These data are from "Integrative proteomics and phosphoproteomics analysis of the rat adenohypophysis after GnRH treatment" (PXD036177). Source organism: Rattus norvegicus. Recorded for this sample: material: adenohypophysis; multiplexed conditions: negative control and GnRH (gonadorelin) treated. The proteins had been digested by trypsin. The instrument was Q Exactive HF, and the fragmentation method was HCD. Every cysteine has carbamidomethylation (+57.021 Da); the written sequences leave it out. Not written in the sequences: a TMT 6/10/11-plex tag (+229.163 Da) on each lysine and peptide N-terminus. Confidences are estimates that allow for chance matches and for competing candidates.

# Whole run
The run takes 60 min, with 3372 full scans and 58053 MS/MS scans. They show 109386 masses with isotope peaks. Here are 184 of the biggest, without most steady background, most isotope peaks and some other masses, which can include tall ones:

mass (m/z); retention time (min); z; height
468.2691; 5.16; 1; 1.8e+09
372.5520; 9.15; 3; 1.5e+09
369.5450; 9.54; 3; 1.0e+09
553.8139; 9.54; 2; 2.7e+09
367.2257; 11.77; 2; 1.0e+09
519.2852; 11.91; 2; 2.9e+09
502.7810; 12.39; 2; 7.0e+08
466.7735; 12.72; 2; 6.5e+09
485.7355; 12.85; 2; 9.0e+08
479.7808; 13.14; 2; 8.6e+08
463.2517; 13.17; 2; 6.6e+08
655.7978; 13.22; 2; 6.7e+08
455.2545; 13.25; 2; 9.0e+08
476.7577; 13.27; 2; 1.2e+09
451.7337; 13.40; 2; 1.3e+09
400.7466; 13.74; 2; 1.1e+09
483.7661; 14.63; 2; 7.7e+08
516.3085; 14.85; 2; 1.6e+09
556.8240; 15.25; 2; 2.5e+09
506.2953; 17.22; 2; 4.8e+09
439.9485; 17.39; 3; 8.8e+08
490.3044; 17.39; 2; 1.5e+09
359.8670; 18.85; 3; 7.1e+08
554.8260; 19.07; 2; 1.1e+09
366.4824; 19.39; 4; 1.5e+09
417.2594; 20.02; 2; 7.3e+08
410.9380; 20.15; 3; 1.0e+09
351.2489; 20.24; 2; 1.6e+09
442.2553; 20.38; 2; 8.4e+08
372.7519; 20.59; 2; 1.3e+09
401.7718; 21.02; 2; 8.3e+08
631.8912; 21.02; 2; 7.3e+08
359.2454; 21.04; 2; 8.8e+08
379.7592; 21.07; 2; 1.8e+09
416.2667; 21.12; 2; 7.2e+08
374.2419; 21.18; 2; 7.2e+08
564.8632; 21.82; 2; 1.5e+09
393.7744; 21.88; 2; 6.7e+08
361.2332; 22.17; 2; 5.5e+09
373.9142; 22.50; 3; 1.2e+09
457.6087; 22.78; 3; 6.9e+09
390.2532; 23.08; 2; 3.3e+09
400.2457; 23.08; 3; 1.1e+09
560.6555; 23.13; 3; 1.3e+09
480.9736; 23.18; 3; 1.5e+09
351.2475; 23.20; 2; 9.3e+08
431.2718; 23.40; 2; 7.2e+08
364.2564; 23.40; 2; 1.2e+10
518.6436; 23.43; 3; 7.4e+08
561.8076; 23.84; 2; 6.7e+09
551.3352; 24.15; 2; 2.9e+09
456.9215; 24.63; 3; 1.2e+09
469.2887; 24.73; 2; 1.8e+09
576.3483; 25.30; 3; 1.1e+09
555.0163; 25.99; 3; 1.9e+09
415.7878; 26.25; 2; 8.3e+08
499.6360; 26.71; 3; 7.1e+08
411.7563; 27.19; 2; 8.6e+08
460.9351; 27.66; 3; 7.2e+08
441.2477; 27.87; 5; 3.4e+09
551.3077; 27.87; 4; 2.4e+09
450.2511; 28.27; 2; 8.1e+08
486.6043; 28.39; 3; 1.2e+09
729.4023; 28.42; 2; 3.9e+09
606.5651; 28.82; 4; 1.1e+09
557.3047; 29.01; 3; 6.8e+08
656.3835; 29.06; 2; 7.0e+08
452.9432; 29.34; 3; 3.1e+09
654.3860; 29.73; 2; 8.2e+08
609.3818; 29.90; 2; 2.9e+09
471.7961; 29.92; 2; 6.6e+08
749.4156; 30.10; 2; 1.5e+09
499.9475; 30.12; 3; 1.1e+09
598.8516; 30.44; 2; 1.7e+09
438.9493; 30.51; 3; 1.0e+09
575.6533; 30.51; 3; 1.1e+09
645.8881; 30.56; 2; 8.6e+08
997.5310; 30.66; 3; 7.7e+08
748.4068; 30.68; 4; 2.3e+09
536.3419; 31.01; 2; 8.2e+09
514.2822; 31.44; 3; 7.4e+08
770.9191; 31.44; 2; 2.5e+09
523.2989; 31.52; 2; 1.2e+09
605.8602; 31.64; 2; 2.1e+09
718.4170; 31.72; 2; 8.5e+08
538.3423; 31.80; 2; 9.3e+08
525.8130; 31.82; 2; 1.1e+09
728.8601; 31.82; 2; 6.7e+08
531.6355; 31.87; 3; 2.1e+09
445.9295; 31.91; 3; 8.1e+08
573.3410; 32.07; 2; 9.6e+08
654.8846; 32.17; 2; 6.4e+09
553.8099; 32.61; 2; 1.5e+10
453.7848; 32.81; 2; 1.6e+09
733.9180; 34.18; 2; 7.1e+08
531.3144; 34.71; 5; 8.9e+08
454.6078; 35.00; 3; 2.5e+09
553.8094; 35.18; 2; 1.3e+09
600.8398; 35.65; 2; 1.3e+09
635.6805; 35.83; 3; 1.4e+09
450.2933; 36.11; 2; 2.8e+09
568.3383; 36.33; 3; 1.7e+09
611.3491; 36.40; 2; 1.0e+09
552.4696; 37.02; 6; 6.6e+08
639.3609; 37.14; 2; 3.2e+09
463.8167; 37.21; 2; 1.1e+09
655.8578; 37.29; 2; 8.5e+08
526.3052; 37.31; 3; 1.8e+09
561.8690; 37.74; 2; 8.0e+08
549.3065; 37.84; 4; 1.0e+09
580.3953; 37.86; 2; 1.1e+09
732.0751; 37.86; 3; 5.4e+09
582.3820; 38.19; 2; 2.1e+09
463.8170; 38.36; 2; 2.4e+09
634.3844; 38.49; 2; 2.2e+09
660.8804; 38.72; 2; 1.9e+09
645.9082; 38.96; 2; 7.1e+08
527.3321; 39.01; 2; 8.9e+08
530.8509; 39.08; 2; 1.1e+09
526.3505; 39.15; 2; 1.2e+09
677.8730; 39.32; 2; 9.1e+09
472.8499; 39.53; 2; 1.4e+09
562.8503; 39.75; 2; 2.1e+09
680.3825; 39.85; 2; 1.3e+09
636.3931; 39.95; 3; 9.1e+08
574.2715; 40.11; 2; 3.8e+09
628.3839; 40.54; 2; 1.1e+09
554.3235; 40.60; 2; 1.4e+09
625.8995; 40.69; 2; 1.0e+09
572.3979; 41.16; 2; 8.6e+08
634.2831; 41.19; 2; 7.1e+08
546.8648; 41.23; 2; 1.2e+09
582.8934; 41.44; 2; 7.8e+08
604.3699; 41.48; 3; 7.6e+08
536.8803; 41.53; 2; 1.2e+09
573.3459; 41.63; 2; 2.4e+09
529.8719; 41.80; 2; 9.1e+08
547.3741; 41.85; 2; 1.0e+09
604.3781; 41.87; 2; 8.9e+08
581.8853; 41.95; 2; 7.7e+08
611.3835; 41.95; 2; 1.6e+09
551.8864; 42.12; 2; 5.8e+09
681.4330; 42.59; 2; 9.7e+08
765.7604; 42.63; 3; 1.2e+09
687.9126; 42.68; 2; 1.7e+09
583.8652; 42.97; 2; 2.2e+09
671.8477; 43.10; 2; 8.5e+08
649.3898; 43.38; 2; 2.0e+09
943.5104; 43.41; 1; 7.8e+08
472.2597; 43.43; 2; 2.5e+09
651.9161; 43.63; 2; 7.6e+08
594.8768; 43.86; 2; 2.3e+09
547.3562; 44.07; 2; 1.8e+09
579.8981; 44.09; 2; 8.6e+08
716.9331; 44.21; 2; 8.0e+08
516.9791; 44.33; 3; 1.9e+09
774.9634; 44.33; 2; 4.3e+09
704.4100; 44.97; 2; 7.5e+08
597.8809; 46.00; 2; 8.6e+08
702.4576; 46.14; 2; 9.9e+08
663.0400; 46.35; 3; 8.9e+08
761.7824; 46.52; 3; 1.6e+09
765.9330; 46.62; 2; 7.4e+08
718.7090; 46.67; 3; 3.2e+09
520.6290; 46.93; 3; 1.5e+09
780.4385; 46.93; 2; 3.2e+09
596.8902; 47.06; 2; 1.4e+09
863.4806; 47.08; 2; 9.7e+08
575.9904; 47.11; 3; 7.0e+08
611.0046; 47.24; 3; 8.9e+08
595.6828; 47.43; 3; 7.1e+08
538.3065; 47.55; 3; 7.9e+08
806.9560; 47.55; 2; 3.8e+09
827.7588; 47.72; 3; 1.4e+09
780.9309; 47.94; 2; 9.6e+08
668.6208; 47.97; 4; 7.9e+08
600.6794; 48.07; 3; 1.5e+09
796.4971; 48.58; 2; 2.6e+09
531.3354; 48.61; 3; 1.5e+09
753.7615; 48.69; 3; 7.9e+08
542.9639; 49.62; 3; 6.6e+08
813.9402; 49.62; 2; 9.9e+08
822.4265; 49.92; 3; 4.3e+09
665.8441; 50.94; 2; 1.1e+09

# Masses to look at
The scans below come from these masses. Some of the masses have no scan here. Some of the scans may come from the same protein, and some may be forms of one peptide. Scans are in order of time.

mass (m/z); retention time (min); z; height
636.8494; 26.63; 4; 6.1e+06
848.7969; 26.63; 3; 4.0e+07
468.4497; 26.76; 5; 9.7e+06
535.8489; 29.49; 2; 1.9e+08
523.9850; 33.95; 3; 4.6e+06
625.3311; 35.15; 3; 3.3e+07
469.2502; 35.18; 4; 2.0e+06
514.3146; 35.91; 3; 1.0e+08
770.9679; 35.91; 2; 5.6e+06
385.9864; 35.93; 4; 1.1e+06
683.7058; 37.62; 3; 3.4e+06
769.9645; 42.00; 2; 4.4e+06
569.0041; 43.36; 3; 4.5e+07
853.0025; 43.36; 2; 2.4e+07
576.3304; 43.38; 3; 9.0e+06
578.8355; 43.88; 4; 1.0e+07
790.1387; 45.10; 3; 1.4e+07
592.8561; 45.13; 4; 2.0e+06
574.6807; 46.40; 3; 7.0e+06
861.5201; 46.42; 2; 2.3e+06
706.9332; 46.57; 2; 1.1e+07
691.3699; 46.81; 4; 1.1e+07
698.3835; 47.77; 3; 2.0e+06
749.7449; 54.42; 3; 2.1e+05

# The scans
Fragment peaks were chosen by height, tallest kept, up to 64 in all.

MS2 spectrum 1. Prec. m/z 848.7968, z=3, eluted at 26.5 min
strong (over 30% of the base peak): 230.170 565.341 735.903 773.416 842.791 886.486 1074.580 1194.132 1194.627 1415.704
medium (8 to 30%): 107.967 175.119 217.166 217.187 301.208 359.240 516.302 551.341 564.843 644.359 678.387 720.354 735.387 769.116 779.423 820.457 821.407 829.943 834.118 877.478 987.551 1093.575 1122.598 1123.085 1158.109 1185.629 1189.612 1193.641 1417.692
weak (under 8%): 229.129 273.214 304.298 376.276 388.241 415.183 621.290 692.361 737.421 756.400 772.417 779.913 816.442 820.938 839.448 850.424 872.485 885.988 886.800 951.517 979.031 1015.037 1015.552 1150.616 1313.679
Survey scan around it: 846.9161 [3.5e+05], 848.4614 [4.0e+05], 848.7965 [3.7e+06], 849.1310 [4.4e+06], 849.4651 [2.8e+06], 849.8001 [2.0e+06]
Peak assignments: {"y1+ +R": 175.119, "y3+ +LA": 359.240, "y7+": 773.416, "y9+ +TI": 987.551, "y10+ +S": 1074.580, "y11+ +D": 1189.612, "y13+ +PE": 1415.704, "y16++ +QQK": 1015.037, "y18++ +SQ": 1122.598, "b1+ +A": 301.208, "b2+ +S": 388.241, "b3+ +Q": 516.302, "b4+ +Q": 644.359, "b5+ +Q": 772.417, "b6++ +K": 565.341, "b8++ +PE": 678.387, "b9++ +D": 735.903, "b10++ +S": 779.423, "b11++ +T": 829.943, "b16++": 1093.575, "b18++ +LA": 1185.629, "y2-NH3+": 229.129, "y7-NH3+": 756.400, "b11-H2O++": 820.938, "b12-H2O++": 877.478, "a1+": 273.214, "precursor-H2O+++": 842.791, "internal PSTE": 415.183, "cleaved tag": 230.170}
Candidate: ASQQQKPEDSTIPSTELAR 0.99
From: 26S proteasome non-ATPase regulatory subunit 8 (Psmd8, F1LMQ3)

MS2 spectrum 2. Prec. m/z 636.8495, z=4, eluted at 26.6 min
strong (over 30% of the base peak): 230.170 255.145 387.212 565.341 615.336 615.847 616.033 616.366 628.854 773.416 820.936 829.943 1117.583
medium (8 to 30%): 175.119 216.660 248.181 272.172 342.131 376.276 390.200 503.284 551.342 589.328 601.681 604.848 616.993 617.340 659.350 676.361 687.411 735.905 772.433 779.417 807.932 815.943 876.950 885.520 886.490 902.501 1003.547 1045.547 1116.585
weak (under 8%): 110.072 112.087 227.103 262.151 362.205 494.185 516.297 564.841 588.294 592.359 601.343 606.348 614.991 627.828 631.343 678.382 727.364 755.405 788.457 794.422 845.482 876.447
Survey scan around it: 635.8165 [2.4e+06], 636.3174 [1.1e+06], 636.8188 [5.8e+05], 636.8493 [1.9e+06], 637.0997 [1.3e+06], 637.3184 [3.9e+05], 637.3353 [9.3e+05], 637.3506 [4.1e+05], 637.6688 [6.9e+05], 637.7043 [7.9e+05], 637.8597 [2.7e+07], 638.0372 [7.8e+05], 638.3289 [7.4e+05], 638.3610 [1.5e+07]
Same neutral mass as scan 1, in a different charge state and at about the same time. The peaks in common include scan 1's b3+, b6++, b8++, b9++, b10++, b11++, y1+ and y7+.
Peak assignments: {"y1+ +R": 175.119, "y5+": 589.328, "y6+ +S": 676.361, "y7+ +P": 773.416, "y7++": 387.212, "y8+ +I": 886.490, "b3+ +ASQ": 516.297, "b6++ +QQK": 565.341, "b8++ +PE": 678.382, "b9++ +D": 735.905, "b10++ +S": 779.417, "b11++ +T": 829.943, "y7-H2O+": 755.405, "b11-H2O++": 820.936, "internal PED": 342.131, "immonium R-NH3": 112.087, "cleaved tag": 230.170}
Candidate: ASQQQKPEDSTIPSTELAR 0.99
From: 26S proteasome non-ATPase regulatory subunit 8 (Psmd8, F1LMQ3)

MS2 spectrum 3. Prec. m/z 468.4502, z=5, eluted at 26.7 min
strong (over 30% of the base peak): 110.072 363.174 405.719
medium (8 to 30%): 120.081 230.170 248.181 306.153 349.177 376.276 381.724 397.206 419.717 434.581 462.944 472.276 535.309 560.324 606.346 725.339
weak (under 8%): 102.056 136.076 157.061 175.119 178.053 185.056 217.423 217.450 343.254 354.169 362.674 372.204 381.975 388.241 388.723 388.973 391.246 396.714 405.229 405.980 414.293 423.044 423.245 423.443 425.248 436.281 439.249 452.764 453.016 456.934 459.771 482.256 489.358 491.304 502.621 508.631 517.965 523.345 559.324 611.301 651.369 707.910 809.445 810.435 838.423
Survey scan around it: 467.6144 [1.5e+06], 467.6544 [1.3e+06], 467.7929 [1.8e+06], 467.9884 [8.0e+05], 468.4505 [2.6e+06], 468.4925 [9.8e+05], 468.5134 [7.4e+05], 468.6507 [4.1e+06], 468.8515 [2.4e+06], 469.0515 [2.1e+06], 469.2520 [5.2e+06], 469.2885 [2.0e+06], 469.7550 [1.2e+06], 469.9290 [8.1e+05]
Peak assignments: none
Candidate: no reliable match

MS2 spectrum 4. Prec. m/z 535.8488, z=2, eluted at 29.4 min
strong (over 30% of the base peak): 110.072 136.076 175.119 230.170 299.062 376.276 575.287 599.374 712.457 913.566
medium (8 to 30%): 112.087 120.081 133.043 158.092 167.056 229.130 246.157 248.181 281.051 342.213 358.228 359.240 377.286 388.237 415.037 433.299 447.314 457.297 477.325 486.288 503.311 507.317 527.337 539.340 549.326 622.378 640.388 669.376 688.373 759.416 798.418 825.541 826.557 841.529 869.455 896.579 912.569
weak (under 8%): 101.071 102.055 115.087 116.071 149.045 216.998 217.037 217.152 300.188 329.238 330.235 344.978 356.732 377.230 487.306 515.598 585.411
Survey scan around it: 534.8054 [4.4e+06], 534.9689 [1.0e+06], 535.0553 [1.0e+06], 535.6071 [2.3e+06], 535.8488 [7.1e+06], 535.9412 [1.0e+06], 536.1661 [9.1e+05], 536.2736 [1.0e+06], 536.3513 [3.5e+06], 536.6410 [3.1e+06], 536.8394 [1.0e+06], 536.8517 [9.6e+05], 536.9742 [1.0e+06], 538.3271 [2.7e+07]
Peak assignments: {"y1+ +R": 175.119, "y2+ +A": 246.157, "y3+ +L": 359.240, "y5+ +LI": 585.411, "b1+ +Q": 358.228, "b2+ +Q": 486.288, "b3+ +L": 599.374, "b4+ +I": 712.457, "b5+ +L": 825.541, "b6+ +A": 896.579, "y1-NH3+": 158.092, "y2-NH3+": 229.130, "y3-NH3+": 342.213, "a1+": 330.235, "precursor-NH3++": 527.337, "immonium Q": 101.071, "immonium R-NH3": 112.087, "cleaved tag": 230.170}
Candidate: QQLILAR 0.99
From: 26S proteasome non-ATPase regulatory subunit 8 (Psmd8, F1LMQ3)

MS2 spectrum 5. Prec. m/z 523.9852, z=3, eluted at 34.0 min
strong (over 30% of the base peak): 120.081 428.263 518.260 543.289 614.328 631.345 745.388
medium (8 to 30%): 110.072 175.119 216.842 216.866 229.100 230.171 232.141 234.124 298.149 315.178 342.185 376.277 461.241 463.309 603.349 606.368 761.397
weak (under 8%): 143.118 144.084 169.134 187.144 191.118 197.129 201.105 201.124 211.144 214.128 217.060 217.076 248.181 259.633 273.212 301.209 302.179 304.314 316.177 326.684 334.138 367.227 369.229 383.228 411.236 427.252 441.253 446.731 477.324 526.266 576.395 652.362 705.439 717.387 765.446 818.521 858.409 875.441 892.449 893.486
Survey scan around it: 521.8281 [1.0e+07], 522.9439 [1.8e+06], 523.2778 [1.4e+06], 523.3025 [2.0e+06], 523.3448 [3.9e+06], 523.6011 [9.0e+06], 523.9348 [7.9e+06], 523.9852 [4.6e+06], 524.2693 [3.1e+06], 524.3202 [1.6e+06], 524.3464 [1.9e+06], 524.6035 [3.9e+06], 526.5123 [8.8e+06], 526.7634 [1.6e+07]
Peak assignments: {"y1+ +K": 376.277, "y2+ +S": 463.309, "y3+ +L": 576.395, "b1+ +H": 367.227, "b4+ +IDG": 652.362, "b4++": 326.684, "b5+ +L": 765.446, "b5++": 383.228, "immonium H": 110.072, "cleaved tag": 230.171}
Candidate: HIDGLAGTLSK 0.90
From: Poly [ADP-ribose] polymerase (Parp14, F1LZ05)

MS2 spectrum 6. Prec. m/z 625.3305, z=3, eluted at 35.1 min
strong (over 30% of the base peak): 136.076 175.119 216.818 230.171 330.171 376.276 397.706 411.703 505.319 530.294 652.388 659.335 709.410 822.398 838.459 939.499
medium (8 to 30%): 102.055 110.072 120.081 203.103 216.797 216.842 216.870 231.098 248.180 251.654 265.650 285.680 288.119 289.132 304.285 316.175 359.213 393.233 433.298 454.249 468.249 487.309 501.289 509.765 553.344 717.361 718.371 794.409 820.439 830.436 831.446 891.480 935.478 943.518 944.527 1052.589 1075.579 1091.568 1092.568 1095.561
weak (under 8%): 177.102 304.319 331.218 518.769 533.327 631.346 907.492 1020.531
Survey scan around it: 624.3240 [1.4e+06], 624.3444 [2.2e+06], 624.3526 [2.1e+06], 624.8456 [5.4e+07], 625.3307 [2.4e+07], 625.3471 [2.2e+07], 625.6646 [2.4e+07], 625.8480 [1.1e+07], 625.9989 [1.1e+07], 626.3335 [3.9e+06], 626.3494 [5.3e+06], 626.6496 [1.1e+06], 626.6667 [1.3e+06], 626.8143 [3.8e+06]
Peak assignments: {"y1+ +K": 376.276, "y2+ +E": 505.319, "y3+ +F": 652.388, "y4+ +G": 709.410, "y5+ +E": 838.459, "y6+ +T": 939.499, "y7+ +I": 1052.589, "b1+ +Y": 393.233, "b2+ +H": 530.294, "b2++": 265.650, "b3+ +E": 659.335, "b3++": 330.171, "b4+ +Y": 822.398, "b4++": 411.703, "b5+ +I": 935.478, "b5++": 468.249, "b6++ +T": 518.769, "y2-H2O+": 487.309, "y5-H2O+": 820.439, "b6-H2O++": 509.765, "a3+": 631.346, "a4+": 794.409, "a5+": 907.492, "internal TE-CO": 203.103, "internal TE": 231.098, "internal TEG": 288.119, "immonium E": 102.055, "immonium H": 110.072, "immonium F": 120.081, "immonium Y": 136.076, "cleaved tag": 230.171}
Candidate: YHEYITEGFEK 0.99
From: Prostaglandin reductase 1 (Ptgr1, P97584)

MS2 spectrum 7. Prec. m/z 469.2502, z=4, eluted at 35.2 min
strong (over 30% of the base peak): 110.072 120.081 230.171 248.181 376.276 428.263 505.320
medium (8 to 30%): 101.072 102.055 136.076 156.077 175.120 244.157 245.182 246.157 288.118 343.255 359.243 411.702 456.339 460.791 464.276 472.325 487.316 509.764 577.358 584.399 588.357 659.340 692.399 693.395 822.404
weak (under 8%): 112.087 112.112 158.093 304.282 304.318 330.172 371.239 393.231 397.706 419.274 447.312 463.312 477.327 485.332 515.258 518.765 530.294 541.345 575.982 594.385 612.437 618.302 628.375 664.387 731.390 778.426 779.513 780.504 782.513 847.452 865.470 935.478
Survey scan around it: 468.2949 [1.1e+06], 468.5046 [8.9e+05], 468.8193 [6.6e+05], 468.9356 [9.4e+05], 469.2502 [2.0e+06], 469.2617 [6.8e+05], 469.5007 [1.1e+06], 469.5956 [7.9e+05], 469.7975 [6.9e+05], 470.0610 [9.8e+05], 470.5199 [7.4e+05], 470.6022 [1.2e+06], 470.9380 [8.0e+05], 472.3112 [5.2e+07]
The same neutral mass as scan 6, at another charge and at about the same time. The peaks in common include scan 6's b3+, b3++, b4+, b4++, b5+, b6++, y1+ and y2+.
Peak assignments: {"y1+ +K": 376.276, "y2+ +E": 505.320, "b1+ +Y": 393.231, "b2+ +H": 530.294, "b3+ +E": 659.340, "b3++": 330.172, "b4+ +Y": 822.404, "b4++": 411.702, "b5+ +I": 935.478, "b6++ +T": 518.765, "y1-NH3+": 359.243, "y2-H2O+": 487.316, "y2-H2O++": 244.157, "b6-H2O++": 509.764, "internal TEG": 288.118, "immonium E": 102.055, "immonium H": 110.072, "immonium F": 120.081, "immonium Y": 136.076, "cleaved tag": 230.171}
Candidate: YHEYITEGFEK 0.99
From: Prostaglandin reductase 1 (Ptgr1, P97584)
Another precursor seems to contribute: YALSNSIGPVR/3 at m/z 469.27, with y1+ 175.120, y3+ 371.239, y4+ 428.263, y5+ 541.345, b3+ 577.358, y6+ 628.375, b4+ 664.387, b5+ 778.426

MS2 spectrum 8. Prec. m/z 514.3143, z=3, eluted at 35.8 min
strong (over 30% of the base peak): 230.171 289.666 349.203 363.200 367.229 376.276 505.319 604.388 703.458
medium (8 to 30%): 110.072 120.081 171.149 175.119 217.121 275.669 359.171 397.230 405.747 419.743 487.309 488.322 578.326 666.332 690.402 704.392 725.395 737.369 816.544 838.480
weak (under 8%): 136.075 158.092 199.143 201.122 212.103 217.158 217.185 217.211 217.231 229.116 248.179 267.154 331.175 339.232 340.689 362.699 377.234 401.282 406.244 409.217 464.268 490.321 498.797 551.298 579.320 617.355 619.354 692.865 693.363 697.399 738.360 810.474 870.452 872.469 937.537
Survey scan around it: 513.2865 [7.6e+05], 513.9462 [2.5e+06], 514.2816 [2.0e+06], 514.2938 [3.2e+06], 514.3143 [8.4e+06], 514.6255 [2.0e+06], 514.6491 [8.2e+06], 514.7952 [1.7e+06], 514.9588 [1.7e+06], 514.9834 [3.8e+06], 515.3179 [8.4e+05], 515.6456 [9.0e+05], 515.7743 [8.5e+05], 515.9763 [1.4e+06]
Peak assignments: {"y1+ +K": 376.276, "y2+ +E": 505.319, "y3+ +V": 604.388, "y4+ +V": 703.458, "y5+ +L": 816.544, "b1+ +H": 367.229, "b3+ +PN": 578.326, "b3++": 289.666, "b4+ +F": 725.395, "b4++": 363.200, "b5+ +L": 838.480, "b5++": 419.743, "b6+ +V": 937.537, "y2-H2O+": 487.309, "a1+": 339.232, "a4+": 697.399, "internal VV-CO": 171.149, "internal VV": 199.143, "internal PN": 212.103, "internal PNF": 359.171, "immonium H": 110.072, "immonium F": 120.081, "cleaved tag": 230.171}
Candidate: HPNFLVVEK 0.99
From: V-type proton ATPase subunit F (Atp6v1f, P50408)

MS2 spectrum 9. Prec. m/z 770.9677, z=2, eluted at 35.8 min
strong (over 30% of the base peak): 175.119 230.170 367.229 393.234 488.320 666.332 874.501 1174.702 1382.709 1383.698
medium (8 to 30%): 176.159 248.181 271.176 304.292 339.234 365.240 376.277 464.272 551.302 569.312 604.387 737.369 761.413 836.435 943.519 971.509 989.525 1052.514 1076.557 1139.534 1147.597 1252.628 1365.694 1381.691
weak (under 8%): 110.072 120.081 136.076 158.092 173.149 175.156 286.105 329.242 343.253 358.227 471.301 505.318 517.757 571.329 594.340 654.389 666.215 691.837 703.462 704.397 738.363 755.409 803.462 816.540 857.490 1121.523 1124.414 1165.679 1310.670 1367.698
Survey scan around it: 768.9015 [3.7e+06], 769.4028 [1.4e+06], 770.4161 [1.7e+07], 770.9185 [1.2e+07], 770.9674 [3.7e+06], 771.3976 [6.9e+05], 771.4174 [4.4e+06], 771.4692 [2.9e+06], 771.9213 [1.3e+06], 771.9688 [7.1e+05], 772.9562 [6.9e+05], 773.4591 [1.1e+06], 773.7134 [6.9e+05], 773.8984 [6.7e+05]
The same neutral mass as scan 8, in a different charge state and at about the same time. Shared peaks include scan 8's b1+, y1+, y2+, y3+, y4+ and y5+.
Peak assignments: {"y1+ +K": 376.277, "y2+ +E": 505.318, "y3+ +V": 604.387, "y4+ +V": 703.462, "y5+ +L": 816.540, "y8+ +PNF": 1174.702, "b1+ +H": 367.229, "a1+": 339.234, "immonium H": 110.072, "immonium F": 120.081, "cleaved tag": 230.170}
Candidate: HPNFLVVEK 0.99
From: V-type proton ATPase subunit F (Atp6v1f, P50408)

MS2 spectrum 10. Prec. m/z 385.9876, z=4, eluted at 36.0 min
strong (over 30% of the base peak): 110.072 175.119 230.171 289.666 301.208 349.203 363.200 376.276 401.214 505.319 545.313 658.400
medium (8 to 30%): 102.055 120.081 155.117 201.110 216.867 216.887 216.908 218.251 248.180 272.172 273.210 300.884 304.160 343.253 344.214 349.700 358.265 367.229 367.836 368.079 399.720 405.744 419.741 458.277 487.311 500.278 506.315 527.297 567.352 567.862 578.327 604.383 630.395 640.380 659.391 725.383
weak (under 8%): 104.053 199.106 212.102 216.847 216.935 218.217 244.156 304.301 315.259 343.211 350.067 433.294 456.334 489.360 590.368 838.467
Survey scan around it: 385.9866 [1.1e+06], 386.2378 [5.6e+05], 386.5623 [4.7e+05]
Same neutral mass as scan 8, at another charge and at about the same time. The peaks in common include scan 8's b3++, b4+, b4++, b5+, b5++, y1+, y2+ and y3+.
Peak assignments: {"y1+ +K": 376.276, "y2+ +E": 505.319, "y3+ +V": 604.383, "b1+ +H": 367.229, "b3+ +PN": 578.327, "b3++": 289.666, "b4+ +F": 725.383, "b4++": 363.200, "b5+ +L": 838.467, "b5++": 419.741, "y1-H2O+": 358.265, "y2-H2O+": 487.311, "y2-H2O++": 244.156, "immonium E": 102.055, "immonium H": 110.072, "immonium F": 120.081, "cleaved tag": 230.171}
Candidate: HPNFLVVEK 0.99
From: V-type proton ATPase subunit F (Atp6v1f, P50408)

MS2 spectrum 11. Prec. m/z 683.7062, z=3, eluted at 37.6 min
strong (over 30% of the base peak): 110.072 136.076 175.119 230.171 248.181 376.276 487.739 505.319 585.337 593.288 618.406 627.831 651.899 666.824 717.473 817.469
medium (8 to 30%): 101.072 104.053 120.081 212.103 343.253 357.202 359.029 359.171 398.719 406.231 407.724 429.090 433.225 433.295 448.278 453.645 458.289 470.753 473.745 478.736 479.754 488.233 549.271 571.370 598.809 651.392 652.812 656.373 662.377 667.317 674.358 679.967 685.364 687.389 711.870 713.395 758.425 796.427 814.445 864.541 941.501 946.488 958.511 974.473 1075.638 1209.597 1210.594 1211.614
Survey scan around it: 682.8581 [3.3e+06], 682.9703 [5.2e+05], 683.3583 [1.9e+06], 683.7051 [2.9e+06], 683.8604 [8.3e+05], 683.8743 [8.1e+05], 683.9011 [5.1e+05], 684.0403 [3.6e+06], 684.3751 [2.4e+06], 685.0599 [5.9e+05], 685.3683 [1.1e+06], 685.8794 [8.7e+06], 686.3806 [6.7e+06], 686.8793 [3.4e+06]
Peak assignments: {"y1+ +K": 376.276, "y2+ +E": 505.319, "y3+ +I": 618.406, "y4+ +V": 717.473, "y5+ +F": 864.541, "y7+ +PN": 1075.638, "b2+ +AF": 448.278, "b3+ +H": 585.337, "b4+ +Q": 713.395, "b4++": 357.202, "b5+ +T": 814.445, "b5++": 407.724, "b6+ +C": 974.473, "b6++": 487.739, "b8++ +PN": 593.288, "b9++ +F": 666.824, "b5-H2O+": 796.427, "b5-H2O++": 398.719, "b6-H2O++": 478.736, "internal PN": 212.103, "internal PNF": 359.171, "immonium Q": 101.072, "immonium H": 110.072, "immonium F": 120.081, "cleaved tag": 230.171}
Candidate: AFHQTCPNFVIEK 0.99
From: Poly [ADP-ribose] polymerase (Parp14, F1LZ05)

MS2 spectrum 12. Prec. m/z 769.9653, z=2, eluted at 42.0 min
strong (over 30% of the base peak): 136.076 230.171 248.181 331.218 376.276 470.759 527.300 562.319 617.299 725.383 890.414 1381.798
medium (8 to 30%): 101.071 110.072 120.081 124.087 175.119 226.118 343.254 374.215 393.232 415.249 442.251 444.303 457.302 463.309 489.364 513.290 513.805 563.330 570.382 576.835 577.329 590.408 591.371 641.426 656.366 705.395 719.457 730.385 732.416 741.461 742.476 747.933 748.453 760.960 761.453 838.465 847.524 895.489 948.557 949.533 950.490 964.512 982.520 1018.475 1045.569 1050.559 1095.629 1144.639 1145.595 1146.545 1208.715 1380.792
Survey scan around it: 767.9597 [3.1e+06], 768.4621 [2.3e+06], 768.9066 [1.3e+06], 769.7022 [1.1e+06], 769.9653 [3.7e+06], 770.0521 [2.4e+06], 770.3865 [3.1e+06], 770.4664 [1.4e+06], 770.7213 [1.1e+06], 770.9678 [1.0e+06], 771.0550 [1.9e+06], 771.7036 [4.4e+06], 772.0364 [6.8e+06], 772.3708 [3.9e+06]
Peak assignments: {"y1+ +K": 376.276, "y2+ +L": 489.364, "y3+ +T": 590.408, "y4+ +E": 719.457, "y6+ +TQ": 948.557, "y7+ +F": 1095.629, "y8+ +I": 1208.715, "b1+ +T": 331.218, "b2+ +I": 444.303, "b3+ +F": 591.371, "b6+ +TQE": 949.533, "b7+ +T": 1050.559, "y5-H2O++": 415.249, "precursor-H2O++": 760.960, "precursor-NH3++": 761.453, "immonium Q": 101.071, "immonium F": 120.081, "cleaved tag": 230.171}
Candidate: TIFTQETLK 0.99
From: TATA element modulatory factor 1 (Tmf1, A0A0G2JZ48)

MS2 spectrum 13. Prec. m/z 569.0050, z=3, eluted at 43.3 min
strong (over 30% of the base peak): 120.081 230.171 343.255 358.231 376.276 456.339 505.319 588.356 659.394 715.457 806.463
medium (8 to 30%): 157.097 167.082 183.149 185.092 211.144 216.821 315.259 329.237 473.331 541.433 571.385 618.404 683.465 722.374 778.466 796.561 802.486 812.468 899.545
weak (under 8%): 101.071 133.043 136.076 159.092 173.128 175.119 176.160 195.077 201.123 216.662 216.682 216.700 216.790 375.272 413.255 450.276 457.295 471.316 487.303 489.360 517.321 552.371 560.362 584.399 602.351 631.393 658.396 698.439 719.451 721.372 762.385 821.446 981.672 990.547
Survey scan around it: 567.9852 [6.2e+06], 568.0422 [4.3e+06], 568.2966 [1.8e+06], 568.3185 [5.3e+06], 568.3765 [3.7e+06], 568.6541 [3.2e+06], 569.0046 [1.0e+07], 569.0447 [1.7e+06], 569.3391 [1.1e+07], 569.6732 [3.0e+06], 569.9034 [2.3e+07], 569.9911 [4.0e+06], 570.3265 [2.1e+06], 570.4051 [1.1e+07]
Peak assignments: {"y1+ +K": 376.276, "y2+ +E": 505.319, "y3+ +I": 618.404, "y4+ +P": 715.457, "y4++": 358.231, "y5+ +S": 802.486, "y6+ +P": 899.545, "y6++": 450.276, "b1+ +V": 329.237, "b3+ +TS": 517.321, "b4+ +A": 588.356, "b5+ +A": 659.394, "b6+ +F": 806.463, "b8+ +PS": 990.547, "y2-H2O+": 487.303, "a4+": 560.362, "a6+": 778.466, "internal PS-CO": 157.097, "internal PS-H2O": 167.082, "internal PI-CO": 183.149, "internal PS": 185.092, "internal PI": 211.144, "immonium F": 120.081, "cleaved tag": 230.171}
Candidate: VTSAAFPSPIEK 0.99
From: Ighg protein (Ighg, Q569B4)

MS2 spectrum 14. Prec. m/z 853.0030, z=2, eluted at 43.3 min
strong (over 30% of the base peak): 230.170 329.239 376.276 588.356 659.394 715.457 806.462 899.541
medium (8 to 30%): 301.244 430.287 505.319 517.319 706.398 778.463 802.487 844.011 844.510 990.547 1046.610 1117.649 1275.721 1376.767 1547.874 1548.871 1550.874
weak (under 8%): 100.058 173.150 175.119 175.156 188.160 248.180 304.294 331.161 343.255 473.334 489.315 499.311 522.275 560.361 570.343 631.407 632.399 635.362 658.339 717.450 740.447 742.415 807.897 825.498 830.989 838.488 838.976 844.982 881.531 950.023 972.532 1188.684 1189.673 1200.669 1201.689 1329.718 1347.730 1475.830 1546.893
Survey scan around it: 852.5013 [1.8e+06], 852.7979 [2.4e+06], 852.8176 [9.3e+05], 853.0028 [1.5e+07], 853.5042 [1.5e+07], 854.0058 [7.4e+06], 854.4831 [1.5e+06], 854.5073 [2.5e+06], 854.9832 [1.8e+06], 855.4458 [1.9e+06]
The same neutral mass as scan 13, at another charge and at about the same time. Shared peaks include scan 13's b5+, b6+, b8+, y1+, y2+, y4+, y5+ and y6+.
Peak assignments: {"y1+ +K": 376.276, "y2+ +E": 505.319, "y4+ +PI": 715.457, "y5+ +S": 802.487, "y6+ +P": 899.541, "y7+ +F": 1046.610, "y8+ +A": 1117.649, "y9+ +A": 1188.684, "y10+ +S": 1275.721, "y11+ +T": 1376.767, "b1+ +V": 329.239, "b2+ +T": 430.287, "b3+ +S": 517.319, "b4+ +A": 588.356, "b5+ +A": 659.394, "b6+ +F": 806.462, "b8+ +PS": 990.547, "b11+ +PIE": 1329.718, "y6-H2O+": 881.531, "b3-H2O+": 499.311, "b4-H2O+": 570.343, "b8-H2O+": 972.532, "a1+": 301.244, "a4+": 560.361, "a6+": 778.463, "internal TSAA": 331.161, "cleaved tag": 230.170}
Candidate: VTSAAFPSPIEK 0.99
From: Ighg protein (Ighg, Q569B4)

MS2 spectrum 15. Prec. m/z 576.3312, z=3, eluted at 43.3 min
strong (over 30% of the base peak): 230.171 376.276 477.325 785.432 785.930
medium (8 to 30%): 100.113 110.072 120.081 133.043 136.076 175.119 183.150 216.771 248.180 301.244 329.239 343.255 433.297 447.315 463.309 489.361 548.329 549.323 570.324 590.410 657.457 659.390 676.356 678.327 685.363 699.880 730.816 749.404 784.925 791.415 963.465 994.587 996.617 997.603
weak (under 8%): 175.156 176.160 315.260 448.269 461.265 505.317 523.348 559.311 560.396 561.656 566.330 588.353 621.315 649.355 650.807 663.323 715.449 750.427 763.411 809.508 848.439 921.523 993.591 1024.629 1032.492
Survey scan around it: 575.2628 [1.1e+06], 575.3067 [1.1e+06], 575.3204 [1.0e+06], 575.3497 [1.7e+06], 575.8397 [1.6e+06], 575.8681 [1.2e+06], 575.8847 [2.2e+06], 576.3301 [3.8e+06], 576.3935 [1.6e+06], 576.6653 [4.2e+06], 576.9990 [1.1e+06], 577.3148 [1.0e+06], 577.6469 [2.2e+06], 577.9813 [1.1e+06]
Peak assignments: none
Candidate: none found

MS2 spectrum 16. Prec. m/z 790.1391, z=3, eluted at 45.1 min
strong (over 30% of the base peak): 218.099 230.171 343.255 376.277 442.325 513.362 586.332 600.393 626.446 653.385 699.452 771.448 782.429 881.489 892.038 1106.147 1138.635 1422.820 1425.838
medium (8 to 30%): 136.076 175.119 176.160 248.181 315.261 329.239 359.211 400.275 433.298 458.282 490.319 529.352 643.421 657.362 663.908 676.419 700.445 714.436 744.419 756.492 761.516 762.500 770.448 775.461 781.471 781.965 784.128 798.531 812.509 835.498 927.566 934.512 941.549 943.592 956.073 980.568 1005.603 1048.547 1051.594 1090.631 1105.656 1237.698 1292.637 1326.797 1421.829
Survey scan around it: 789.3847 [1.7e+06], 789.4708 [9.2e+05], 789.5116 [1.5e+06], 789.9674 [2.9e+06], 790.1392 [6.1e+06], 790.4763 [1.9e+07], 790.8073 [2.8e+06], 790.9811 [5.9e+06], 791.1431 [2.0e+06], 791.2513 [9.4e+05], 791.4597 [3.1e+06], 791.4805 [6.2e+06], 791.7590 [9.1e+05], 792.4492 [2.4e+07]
Peak assignments: {"y1+ +R": 175.119, "y7+": 943.592, "y12+": 1326.797, "y12++": 663.908, "y13++ +T": 714.436, "y15++ +LE": 835.498, "y17++ +QI": 956.073, "y18++ +V": 1005.603, "b1+ +E": 359.211, "b2+ +V": 458.282, "b3+ +Q": 586.332, "b5+ +IL": 812.509, "b6+ +E": 941.549, "b12+": 1425.838, "b13++ +K": 892.038, "y14-NH3++": 770.448, "b9-H2O+": 1138.635, "precursor-H2O+++": 784.128, "cleaved tag": 230.171}
Candidate: EVQILETGGGLVKPGGSLR 0.99
From: Ighg protein (Ighg, Q569B4)
Another precursor seems to contribute: LVSAVVEYGGK/2 at m/z 790.48, with y1+ 376.277, y2+ 433.298, b2+ 442.325, y3+ 490.319, b3+ 529.352, b4+ 600.393, y4+ 653.385, y5+ 782.429, b6+ 798.531, y6+ 881.489, y7+ 980.568, y8+ 1051.594, b8+ 1090.631, y10+ 1237.698

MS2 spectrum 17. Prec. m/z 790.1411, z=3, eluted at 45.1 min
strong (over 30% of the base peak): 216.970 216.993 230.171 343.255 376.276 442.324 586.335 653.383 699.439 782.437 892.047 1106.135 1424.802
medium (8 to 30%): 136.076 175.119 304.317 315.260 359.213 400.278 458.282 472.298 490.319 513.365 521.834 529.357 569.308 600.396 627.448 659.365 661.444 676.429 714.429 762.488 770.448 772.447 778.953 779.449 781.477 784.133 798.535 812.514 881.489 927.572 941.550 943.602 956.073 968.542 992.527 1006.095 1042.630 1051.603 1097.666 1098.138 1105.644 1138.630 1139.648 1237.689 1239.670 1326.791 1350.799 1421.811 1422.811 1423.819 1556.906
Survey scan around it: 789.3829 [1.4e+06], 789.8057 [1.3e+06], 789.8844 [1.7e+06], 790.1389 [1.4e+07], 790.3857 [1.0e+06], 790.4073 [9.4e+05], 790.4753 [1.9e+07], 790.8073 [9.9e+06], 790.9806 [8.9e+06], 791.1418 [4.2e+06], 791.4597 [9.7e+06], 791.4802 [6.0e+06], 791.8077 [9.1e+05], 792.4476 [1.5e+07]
Same precursor as scan 16 and at about the same time. Shared peaks include scan 16's b5+, b6+, b13++, y1+, y7+, y12+, y13++ and y17++.
Peak assignments: {"y1+ +R": 175.119, "y7+": 943.602, "y7++": 472.298, "y8++ +V": 521.834, "y12+": 1326.791, "y13++ +T": 714.429, "y14+ +E": 1556.906, "y14++": 778.953, "y17++ +QIL": 956.073, "b1+ +E": 359.213, "b2+ +V": 458.282, "b3+ +Q": 586.335, "b5+ +IL": 812.514, "b6+ +E": 941.550, "b13++": 892.047, "b18++": 1097.666, "y14-NH3++": 770.448, "b3-NH3+": 569.308, "b9-H2O+": 1138.630, "precursor-H2O+++": 784.133, "cleaved tag": 230.171, "y14++ isotope": 779.449}
Candidate: EVQILETGGGLVKPGGSLR 0.99
From: Ighg protein (Ighg, Q569B4)
Another precursor seems to contribute: LVSAVVEYGGK/2 at m/z 790.48, with y1+ 376.276, b2+ 442.324, y3+ 490.319, b3+ 529.357, b4+ 600.396, y4+ 653.383, b6+ 798.535, y6+ 881.489, b7+ 927.572, y8+ 1051.603

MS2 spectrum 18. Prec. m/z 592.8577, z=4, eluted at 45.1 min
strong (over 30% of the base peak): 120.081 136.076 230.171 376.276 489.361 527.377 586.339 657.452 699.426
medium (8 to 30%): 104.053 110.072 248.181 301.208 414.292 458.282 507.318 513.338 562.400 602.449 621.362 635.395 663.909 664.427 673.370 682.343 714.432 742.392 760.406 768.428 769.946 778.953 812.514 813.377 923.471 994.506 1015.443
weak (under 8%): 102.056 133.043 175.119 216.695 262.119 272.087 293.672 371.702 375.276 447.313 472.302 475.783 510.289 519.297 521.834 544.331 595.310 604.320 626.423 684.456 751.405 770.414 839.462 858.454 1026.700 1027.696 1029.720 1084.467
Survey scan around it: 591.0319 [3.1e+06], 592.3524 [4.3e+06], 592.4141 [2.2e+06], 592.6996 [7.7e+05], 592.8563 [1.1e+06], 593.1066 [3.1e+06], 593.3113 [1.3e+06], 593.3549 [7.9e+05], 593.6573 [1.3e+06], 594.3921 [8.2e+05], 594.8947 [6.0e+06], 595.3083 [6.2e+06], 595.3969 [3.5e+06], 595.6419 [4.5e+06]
Same neutral mass as scan 17, at another charge and at about the same time. Shared peaks include that scan's b2+, b3+, b5+, y1+, y7++, y8++, y13++ and y14++.
Peak assignments: {"y1+ +R": 175.119, "y6++": 293.672, "y7++ +K": 472.302, "y8++ +V": 521.834, "y11++ +GGL": 635.395, "y12++ +G": 663.909, "y13++ +T": 714.432, "y14++ +E": 778.953, "b2+ +EV": 458.282, "b3+ +Q": 586.339, "b4+ +I": 699.426, "b5+ +L": 812.514, "y14-H2O++": 769.946, "immonium E": 102.056, "cleaved tag": 230.171}
Candidate: EVQILETGGGLVKPGGSLR 0.99
From: Ighg protein (Ighg, Q569B4)
Another precursor seems to contribute: MYASMSDCLIK/3 at m/z 592.98, with y1+ 376.276, y2+ 489.361, b3+ 595.310, y3+ 602.449, b4+ 682.343, b7+ 1015.443

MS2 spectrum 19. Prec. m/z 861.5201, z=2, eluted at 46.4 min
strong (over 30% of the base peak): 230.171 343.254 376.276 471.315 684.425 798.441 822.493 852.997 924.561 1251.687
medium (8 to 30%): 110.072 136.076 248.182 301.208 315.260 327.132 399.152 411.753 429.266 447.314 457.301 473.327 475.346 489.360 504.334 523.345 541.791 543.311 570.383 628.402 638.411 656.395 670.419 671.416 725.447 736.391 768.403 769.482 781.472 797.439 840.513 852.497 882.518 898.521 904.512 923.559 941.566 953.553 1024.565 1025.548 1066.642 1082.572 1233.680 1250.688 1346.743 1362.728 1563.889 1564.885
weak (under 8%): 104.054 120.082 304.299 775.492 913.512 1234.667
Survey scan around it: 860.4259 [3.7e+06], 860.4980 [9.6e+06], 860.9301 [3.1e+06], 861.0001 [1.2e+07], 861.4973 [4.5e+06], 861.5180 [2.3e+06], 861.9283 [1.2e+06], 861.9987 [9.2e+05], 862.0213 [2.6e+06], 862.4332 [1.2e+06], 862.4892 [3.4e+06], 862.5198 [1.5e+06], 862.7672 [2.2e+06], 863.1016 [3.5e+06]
Peak assignments: {"y1+ +K": 376.276, "y2+ +L": 489.360, "y4+ +YE": 781.472, "y5+ +T": 882.518, "y6+ +A": 953.553, "y7+ +L": 1066.642, "b1+ +A": 301.208, "b2+ +Q": 429.266, "b3+ +N": 543.311, "b4+ +I": 656.395, "b5+ +L": 769.482, "b6+ +A": 840.513, "b7+ +T": 941.566, "b9+ +YE": 1233.680, "b10+ +L": 1346.743, "b6-H2O+": 822.493, "b7-H2O+": 923.559, "a4+": 628.402, "precursor-H2O++": 852.497, "precursor-NH3++": 852.997, "immonium Y": 136.076, "cleaved tag": 230.171}
Candidate: AQNILATYELK 0.90
From: Poly [ADP-ribose] polymerase (Parp14, F1LZ05)

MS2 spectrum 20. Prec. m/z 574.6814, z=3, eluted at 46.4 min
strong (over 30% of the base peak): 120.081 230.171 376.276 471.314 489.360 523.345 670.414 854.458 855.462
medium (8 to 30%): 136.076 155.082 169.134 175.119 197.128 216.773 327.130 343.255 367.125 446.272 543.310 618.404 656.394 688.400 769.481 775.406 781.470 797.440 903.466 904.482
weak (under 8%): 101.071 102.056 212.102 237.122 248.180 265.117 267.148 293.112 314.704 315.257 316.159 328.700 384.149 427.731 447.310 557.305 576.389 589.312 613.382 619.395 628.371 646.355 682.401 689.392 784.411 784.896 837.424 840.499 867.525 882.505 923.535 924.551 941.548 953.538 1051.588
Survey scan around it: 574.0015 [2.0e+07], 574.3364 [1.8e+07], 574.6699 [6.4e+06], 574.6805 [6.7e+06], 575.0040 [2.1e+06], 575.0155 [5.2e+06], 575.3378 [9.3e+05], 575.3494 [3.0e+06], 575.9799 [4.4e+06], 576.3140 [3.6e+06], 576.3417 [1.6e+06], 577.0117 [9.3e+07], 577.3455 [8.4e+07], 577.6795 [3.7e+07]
The same neutral mass as scan 19, in a different charge state and at about the same time. Shared peaks include scan 19's b5+, b6+, b7+, y1+, y2+, y4+, y5+ and y6+.
Peak assignments: {"y1+ +K": 376.276, "y2+ +L": 489.360, "y3+ +E": 618.404, "y4+ +Y": 781.470, "y5+ +T": 882.505, "y6+ +A": 953.538, "b3+ +AQN": 543.310, "b4+ +I": 656.394, "b5+ +L": 769.481, "b6+ +A": 840.499, "b7+ +T": 941.548, "b7-H2O+": 923.535, "b7-NH3+": 924.551, "immonium Q": 101.071, "immonium E": 102.056, "immonium Y": 136.076, "cleaved tag": 230.171}
Candidate: AQNILATYELK 0.99
From: Poly [ADP-ribose] polymerase (Parp14, F1LZ05)

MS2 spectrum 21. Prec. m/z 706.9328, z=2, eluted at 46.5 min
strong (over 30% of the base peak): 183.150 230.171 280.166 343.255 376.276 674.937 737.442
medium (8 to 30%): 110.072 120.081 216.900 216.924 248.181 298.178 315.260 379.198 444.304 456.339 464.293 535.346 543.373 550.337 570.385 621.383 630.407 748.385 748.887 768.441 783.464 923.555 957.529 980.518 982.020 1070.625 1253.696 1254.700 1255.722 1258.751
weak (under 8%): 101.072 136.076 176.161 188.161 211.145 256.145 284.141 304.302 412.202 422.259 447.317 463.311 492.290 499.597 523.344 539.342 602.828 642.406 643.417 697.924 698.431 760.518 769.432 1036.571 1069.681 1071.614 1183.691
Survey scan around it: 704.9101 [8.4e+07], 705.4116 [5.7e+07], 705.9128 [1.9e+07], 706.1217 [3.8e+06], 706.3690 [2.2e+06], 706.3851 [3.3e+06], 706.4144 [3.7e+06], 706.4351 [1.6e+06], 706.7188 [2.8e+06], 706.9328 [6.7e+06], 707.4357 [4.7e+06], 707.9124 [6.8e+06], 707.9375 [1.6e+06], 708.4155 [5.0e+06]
Peak assignments: {"y1+ +K": 376.276, "y4+ +YML": 783.464, "y6+ +SS": 957.529, "b1+ +I": 343.255, "b2+ +L": 456.339, "b3+ +S": 543.373, "b4+ +S": 630.407, "a1+": 315.260, "precursor-H2O++": 697.924, "immonium Y": 136.076, "cleaved tag": 230.171, "precursor-H2O++ isotope": 698.431}
Candidate: ILSSYMLK 0.65
From: ITPRIP like 2 (Itpripl2, B2RYE2), if the peptide is right

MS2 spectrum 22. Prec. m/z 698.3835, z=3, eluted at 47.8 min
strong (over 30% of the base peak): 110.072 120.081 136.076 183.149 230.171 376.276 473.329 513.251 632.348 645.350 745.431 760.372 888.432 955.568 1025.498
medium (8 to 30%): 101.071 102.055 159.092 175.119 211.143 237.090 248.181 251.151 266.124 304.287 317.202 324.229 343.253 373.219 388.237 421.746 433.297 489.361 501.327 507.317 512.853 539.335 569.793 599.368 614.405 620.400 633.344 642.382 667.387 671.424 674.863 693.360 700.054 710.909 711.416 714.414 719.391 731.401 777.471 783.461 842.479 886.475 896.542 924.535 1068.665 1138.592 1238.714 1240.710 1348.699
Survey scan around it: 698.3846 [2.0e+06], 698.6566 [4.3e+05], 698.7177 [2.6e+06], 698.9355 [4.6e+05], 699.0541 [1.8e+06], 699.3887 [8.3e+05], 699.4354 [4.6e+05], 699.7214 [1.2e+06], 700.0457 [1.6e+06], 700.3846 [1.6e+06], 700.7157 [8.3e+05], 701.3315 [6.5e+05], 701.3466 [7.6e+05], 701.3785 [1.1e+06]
Peak assignments: {"y1+ +R": 175.119, "y5+": 645.350, "y6+ +D": 760.372, "y7+ +Q": 888.432, "y8+ +H": 1025.498, "y8++": 513.251, "y9+ +L": 1138.592, "y9++": 569.793, "y11+ +PI": 1348.699, "y11++": 674.863, "y12++ +L": 731.401, "b1+ +S": 317.202, "b4+ +VSE": 632.348, "b5+ +L": 745.431, "b6+ +P": 842.479, "b7+ +I": 955.568, "b8+ +L": 1068.665, "b10++ +HQ": 667.387, "internal LP-CO": 183.149, "internal LP": 211.143, "internal LH": 251.151, "internal HQ": 266.124, "internal LPI": 324.229, "immonium Q": 101.071, "immonium E": 102.055, "immonium H": 110.072, "immonium W": 159.092, "cleaved tag": 230.171}
Candidate: SVSELPILHQDWLNGR 0.99
From: Ighg protein (Ighg, Q569B4)

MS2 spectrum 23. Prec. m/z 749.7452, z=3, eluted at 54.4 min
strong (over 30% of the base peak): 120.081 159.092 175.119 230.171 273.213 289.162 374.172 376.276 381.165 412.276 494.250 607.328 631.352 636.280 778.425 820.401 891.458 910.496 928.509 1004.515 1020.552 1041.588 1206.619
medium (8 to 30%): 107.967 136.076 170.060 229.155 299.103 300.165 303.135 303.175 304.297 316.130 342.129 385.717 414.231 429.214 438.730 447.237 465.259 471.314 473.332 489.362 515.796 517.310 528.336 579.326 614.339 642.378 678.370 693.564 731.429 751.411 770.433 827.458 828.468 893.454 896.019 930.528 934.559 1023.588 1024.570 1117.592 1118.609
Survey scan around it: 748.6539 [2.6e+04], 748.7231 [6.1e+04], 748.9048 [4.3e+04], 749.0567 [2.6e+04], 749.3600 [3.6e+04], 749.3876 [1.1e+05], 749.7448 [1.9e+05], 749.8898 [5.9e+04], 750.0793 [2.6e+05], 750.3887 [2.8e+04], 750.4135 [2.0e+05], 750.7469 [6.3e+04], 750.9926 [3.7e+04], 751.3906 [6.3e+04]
Peak assignments: {"y1+ +R": 175.119, "y2+ +Q": 303.175, "y4+ +TL": 517.310, "y5+ +N": 631.352, "y6+ +F": 778.425, "y8+ +EL": 1020.552, "y9+ +W": 1206.619, "b2+ +QL": 471.314, "b3+ +G": 528.336, "b4+ +N": 642.378, "b5+ +Q": 770.433, "b6+ +G": 827.458, "b7+ +T": 928.509, "b8+ +L": 1041.588, "b7-H2O+": 910.496, "b8-H2O+": 1023.588, "b8-NH3+": 1024.570, "internal LWE": 429.214, "immonium F": 120.081, "immonium W": 159.092, "cleaved tag": 230.171}
Candidate: QLGNQGTLWELFNTLQR 0.99
From: Mitochondrial antiviral-signaling protein (Mavs, Q66HG9)

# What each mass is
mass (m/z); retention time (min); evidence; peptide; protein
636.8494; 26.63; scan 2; ASQQQKPEDSTIPSTELAR; Psmd8
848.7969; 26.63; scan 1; ASQQQKPEDSTIPSTELAR; Psmd8
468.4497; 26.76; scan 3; unknown; -
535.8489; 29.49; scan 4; QQLILAR; Psmd8
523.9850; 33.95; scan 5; HIDGLAGTLSK; Parp14
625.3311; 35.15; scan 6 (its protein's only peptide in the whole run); YHEYITEGFEK; Ptgr1 (rests on one peptide)
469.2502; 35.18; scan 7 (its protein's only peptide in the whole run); YHEYITEGFEK; Ptgr1 (rests on one peptide)
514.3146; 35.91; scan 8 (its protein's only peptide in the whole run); HPNFLVVEK; Atp6v1f (rests on one peptide)
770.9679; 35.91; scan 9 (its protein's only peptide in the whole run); HPNFLVVEK; Atp6v1f (rests on one peptide)
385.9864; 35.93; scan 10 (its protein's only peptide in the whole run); HPNFLVVEK; Atp6v1f (rests on one peptide)
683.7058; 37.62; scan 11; AFHQTCPNFVIEK; Parp14
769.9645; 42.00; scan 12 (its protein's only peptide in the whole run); TIFTQETLK; Tmf1 (rests on one peptide)
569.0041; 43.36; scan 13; VTSAAFPSPIEK; Ighg
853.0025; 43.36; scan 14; VTSAAFPSPIEK; Ighg
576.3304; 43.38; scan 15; unknown; -
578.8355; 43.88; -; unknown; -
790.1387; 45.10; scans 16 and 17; EVQILETGGGLVKPGGSLR; Ighg
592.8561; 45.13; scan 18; EVQILETGGGLVKPGGSLR; Ighg
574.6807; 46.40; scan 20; AQNILATYELK; Parp14
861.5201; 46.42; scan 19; AQNILATYELK; Parp14
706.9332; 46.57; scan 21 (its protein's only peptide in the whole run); ILSSYMLK (uncertain); Itpripl2, if the peptide is right (rests on one peptide)
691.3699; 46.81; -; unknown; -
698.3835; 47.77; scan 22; SVSELPILHQDWLNGR; Ighg
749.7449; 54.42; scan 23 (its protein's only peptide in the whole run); QLGNQGTLWELFNTLQR; Mavs (rests on one peptide)

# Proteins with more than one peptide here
- Scans 1, 2 and 4: 2 peptides of 26S proteasome non-ATPase regulatory subunit 8 (Psmd8, F1LMQ3). These scans cover residues 142-148 and 322-340 of its 353 residues.
- Scans 5, 11, 19 and 20: 3 peptides of Poly [ADP-ribose] polymerase (Parp14, F1LZ05). These scans cover residues 554-564, 820-830 and 1621-1633 of its 1787 residues.
- Scans 13, 14, 16, 17, 18 and 22: 3 peptides of Ighg protein (Ighg, Q569B4). These scans cover residues 20-38, 323-338 and 344-355 of its 468 residues.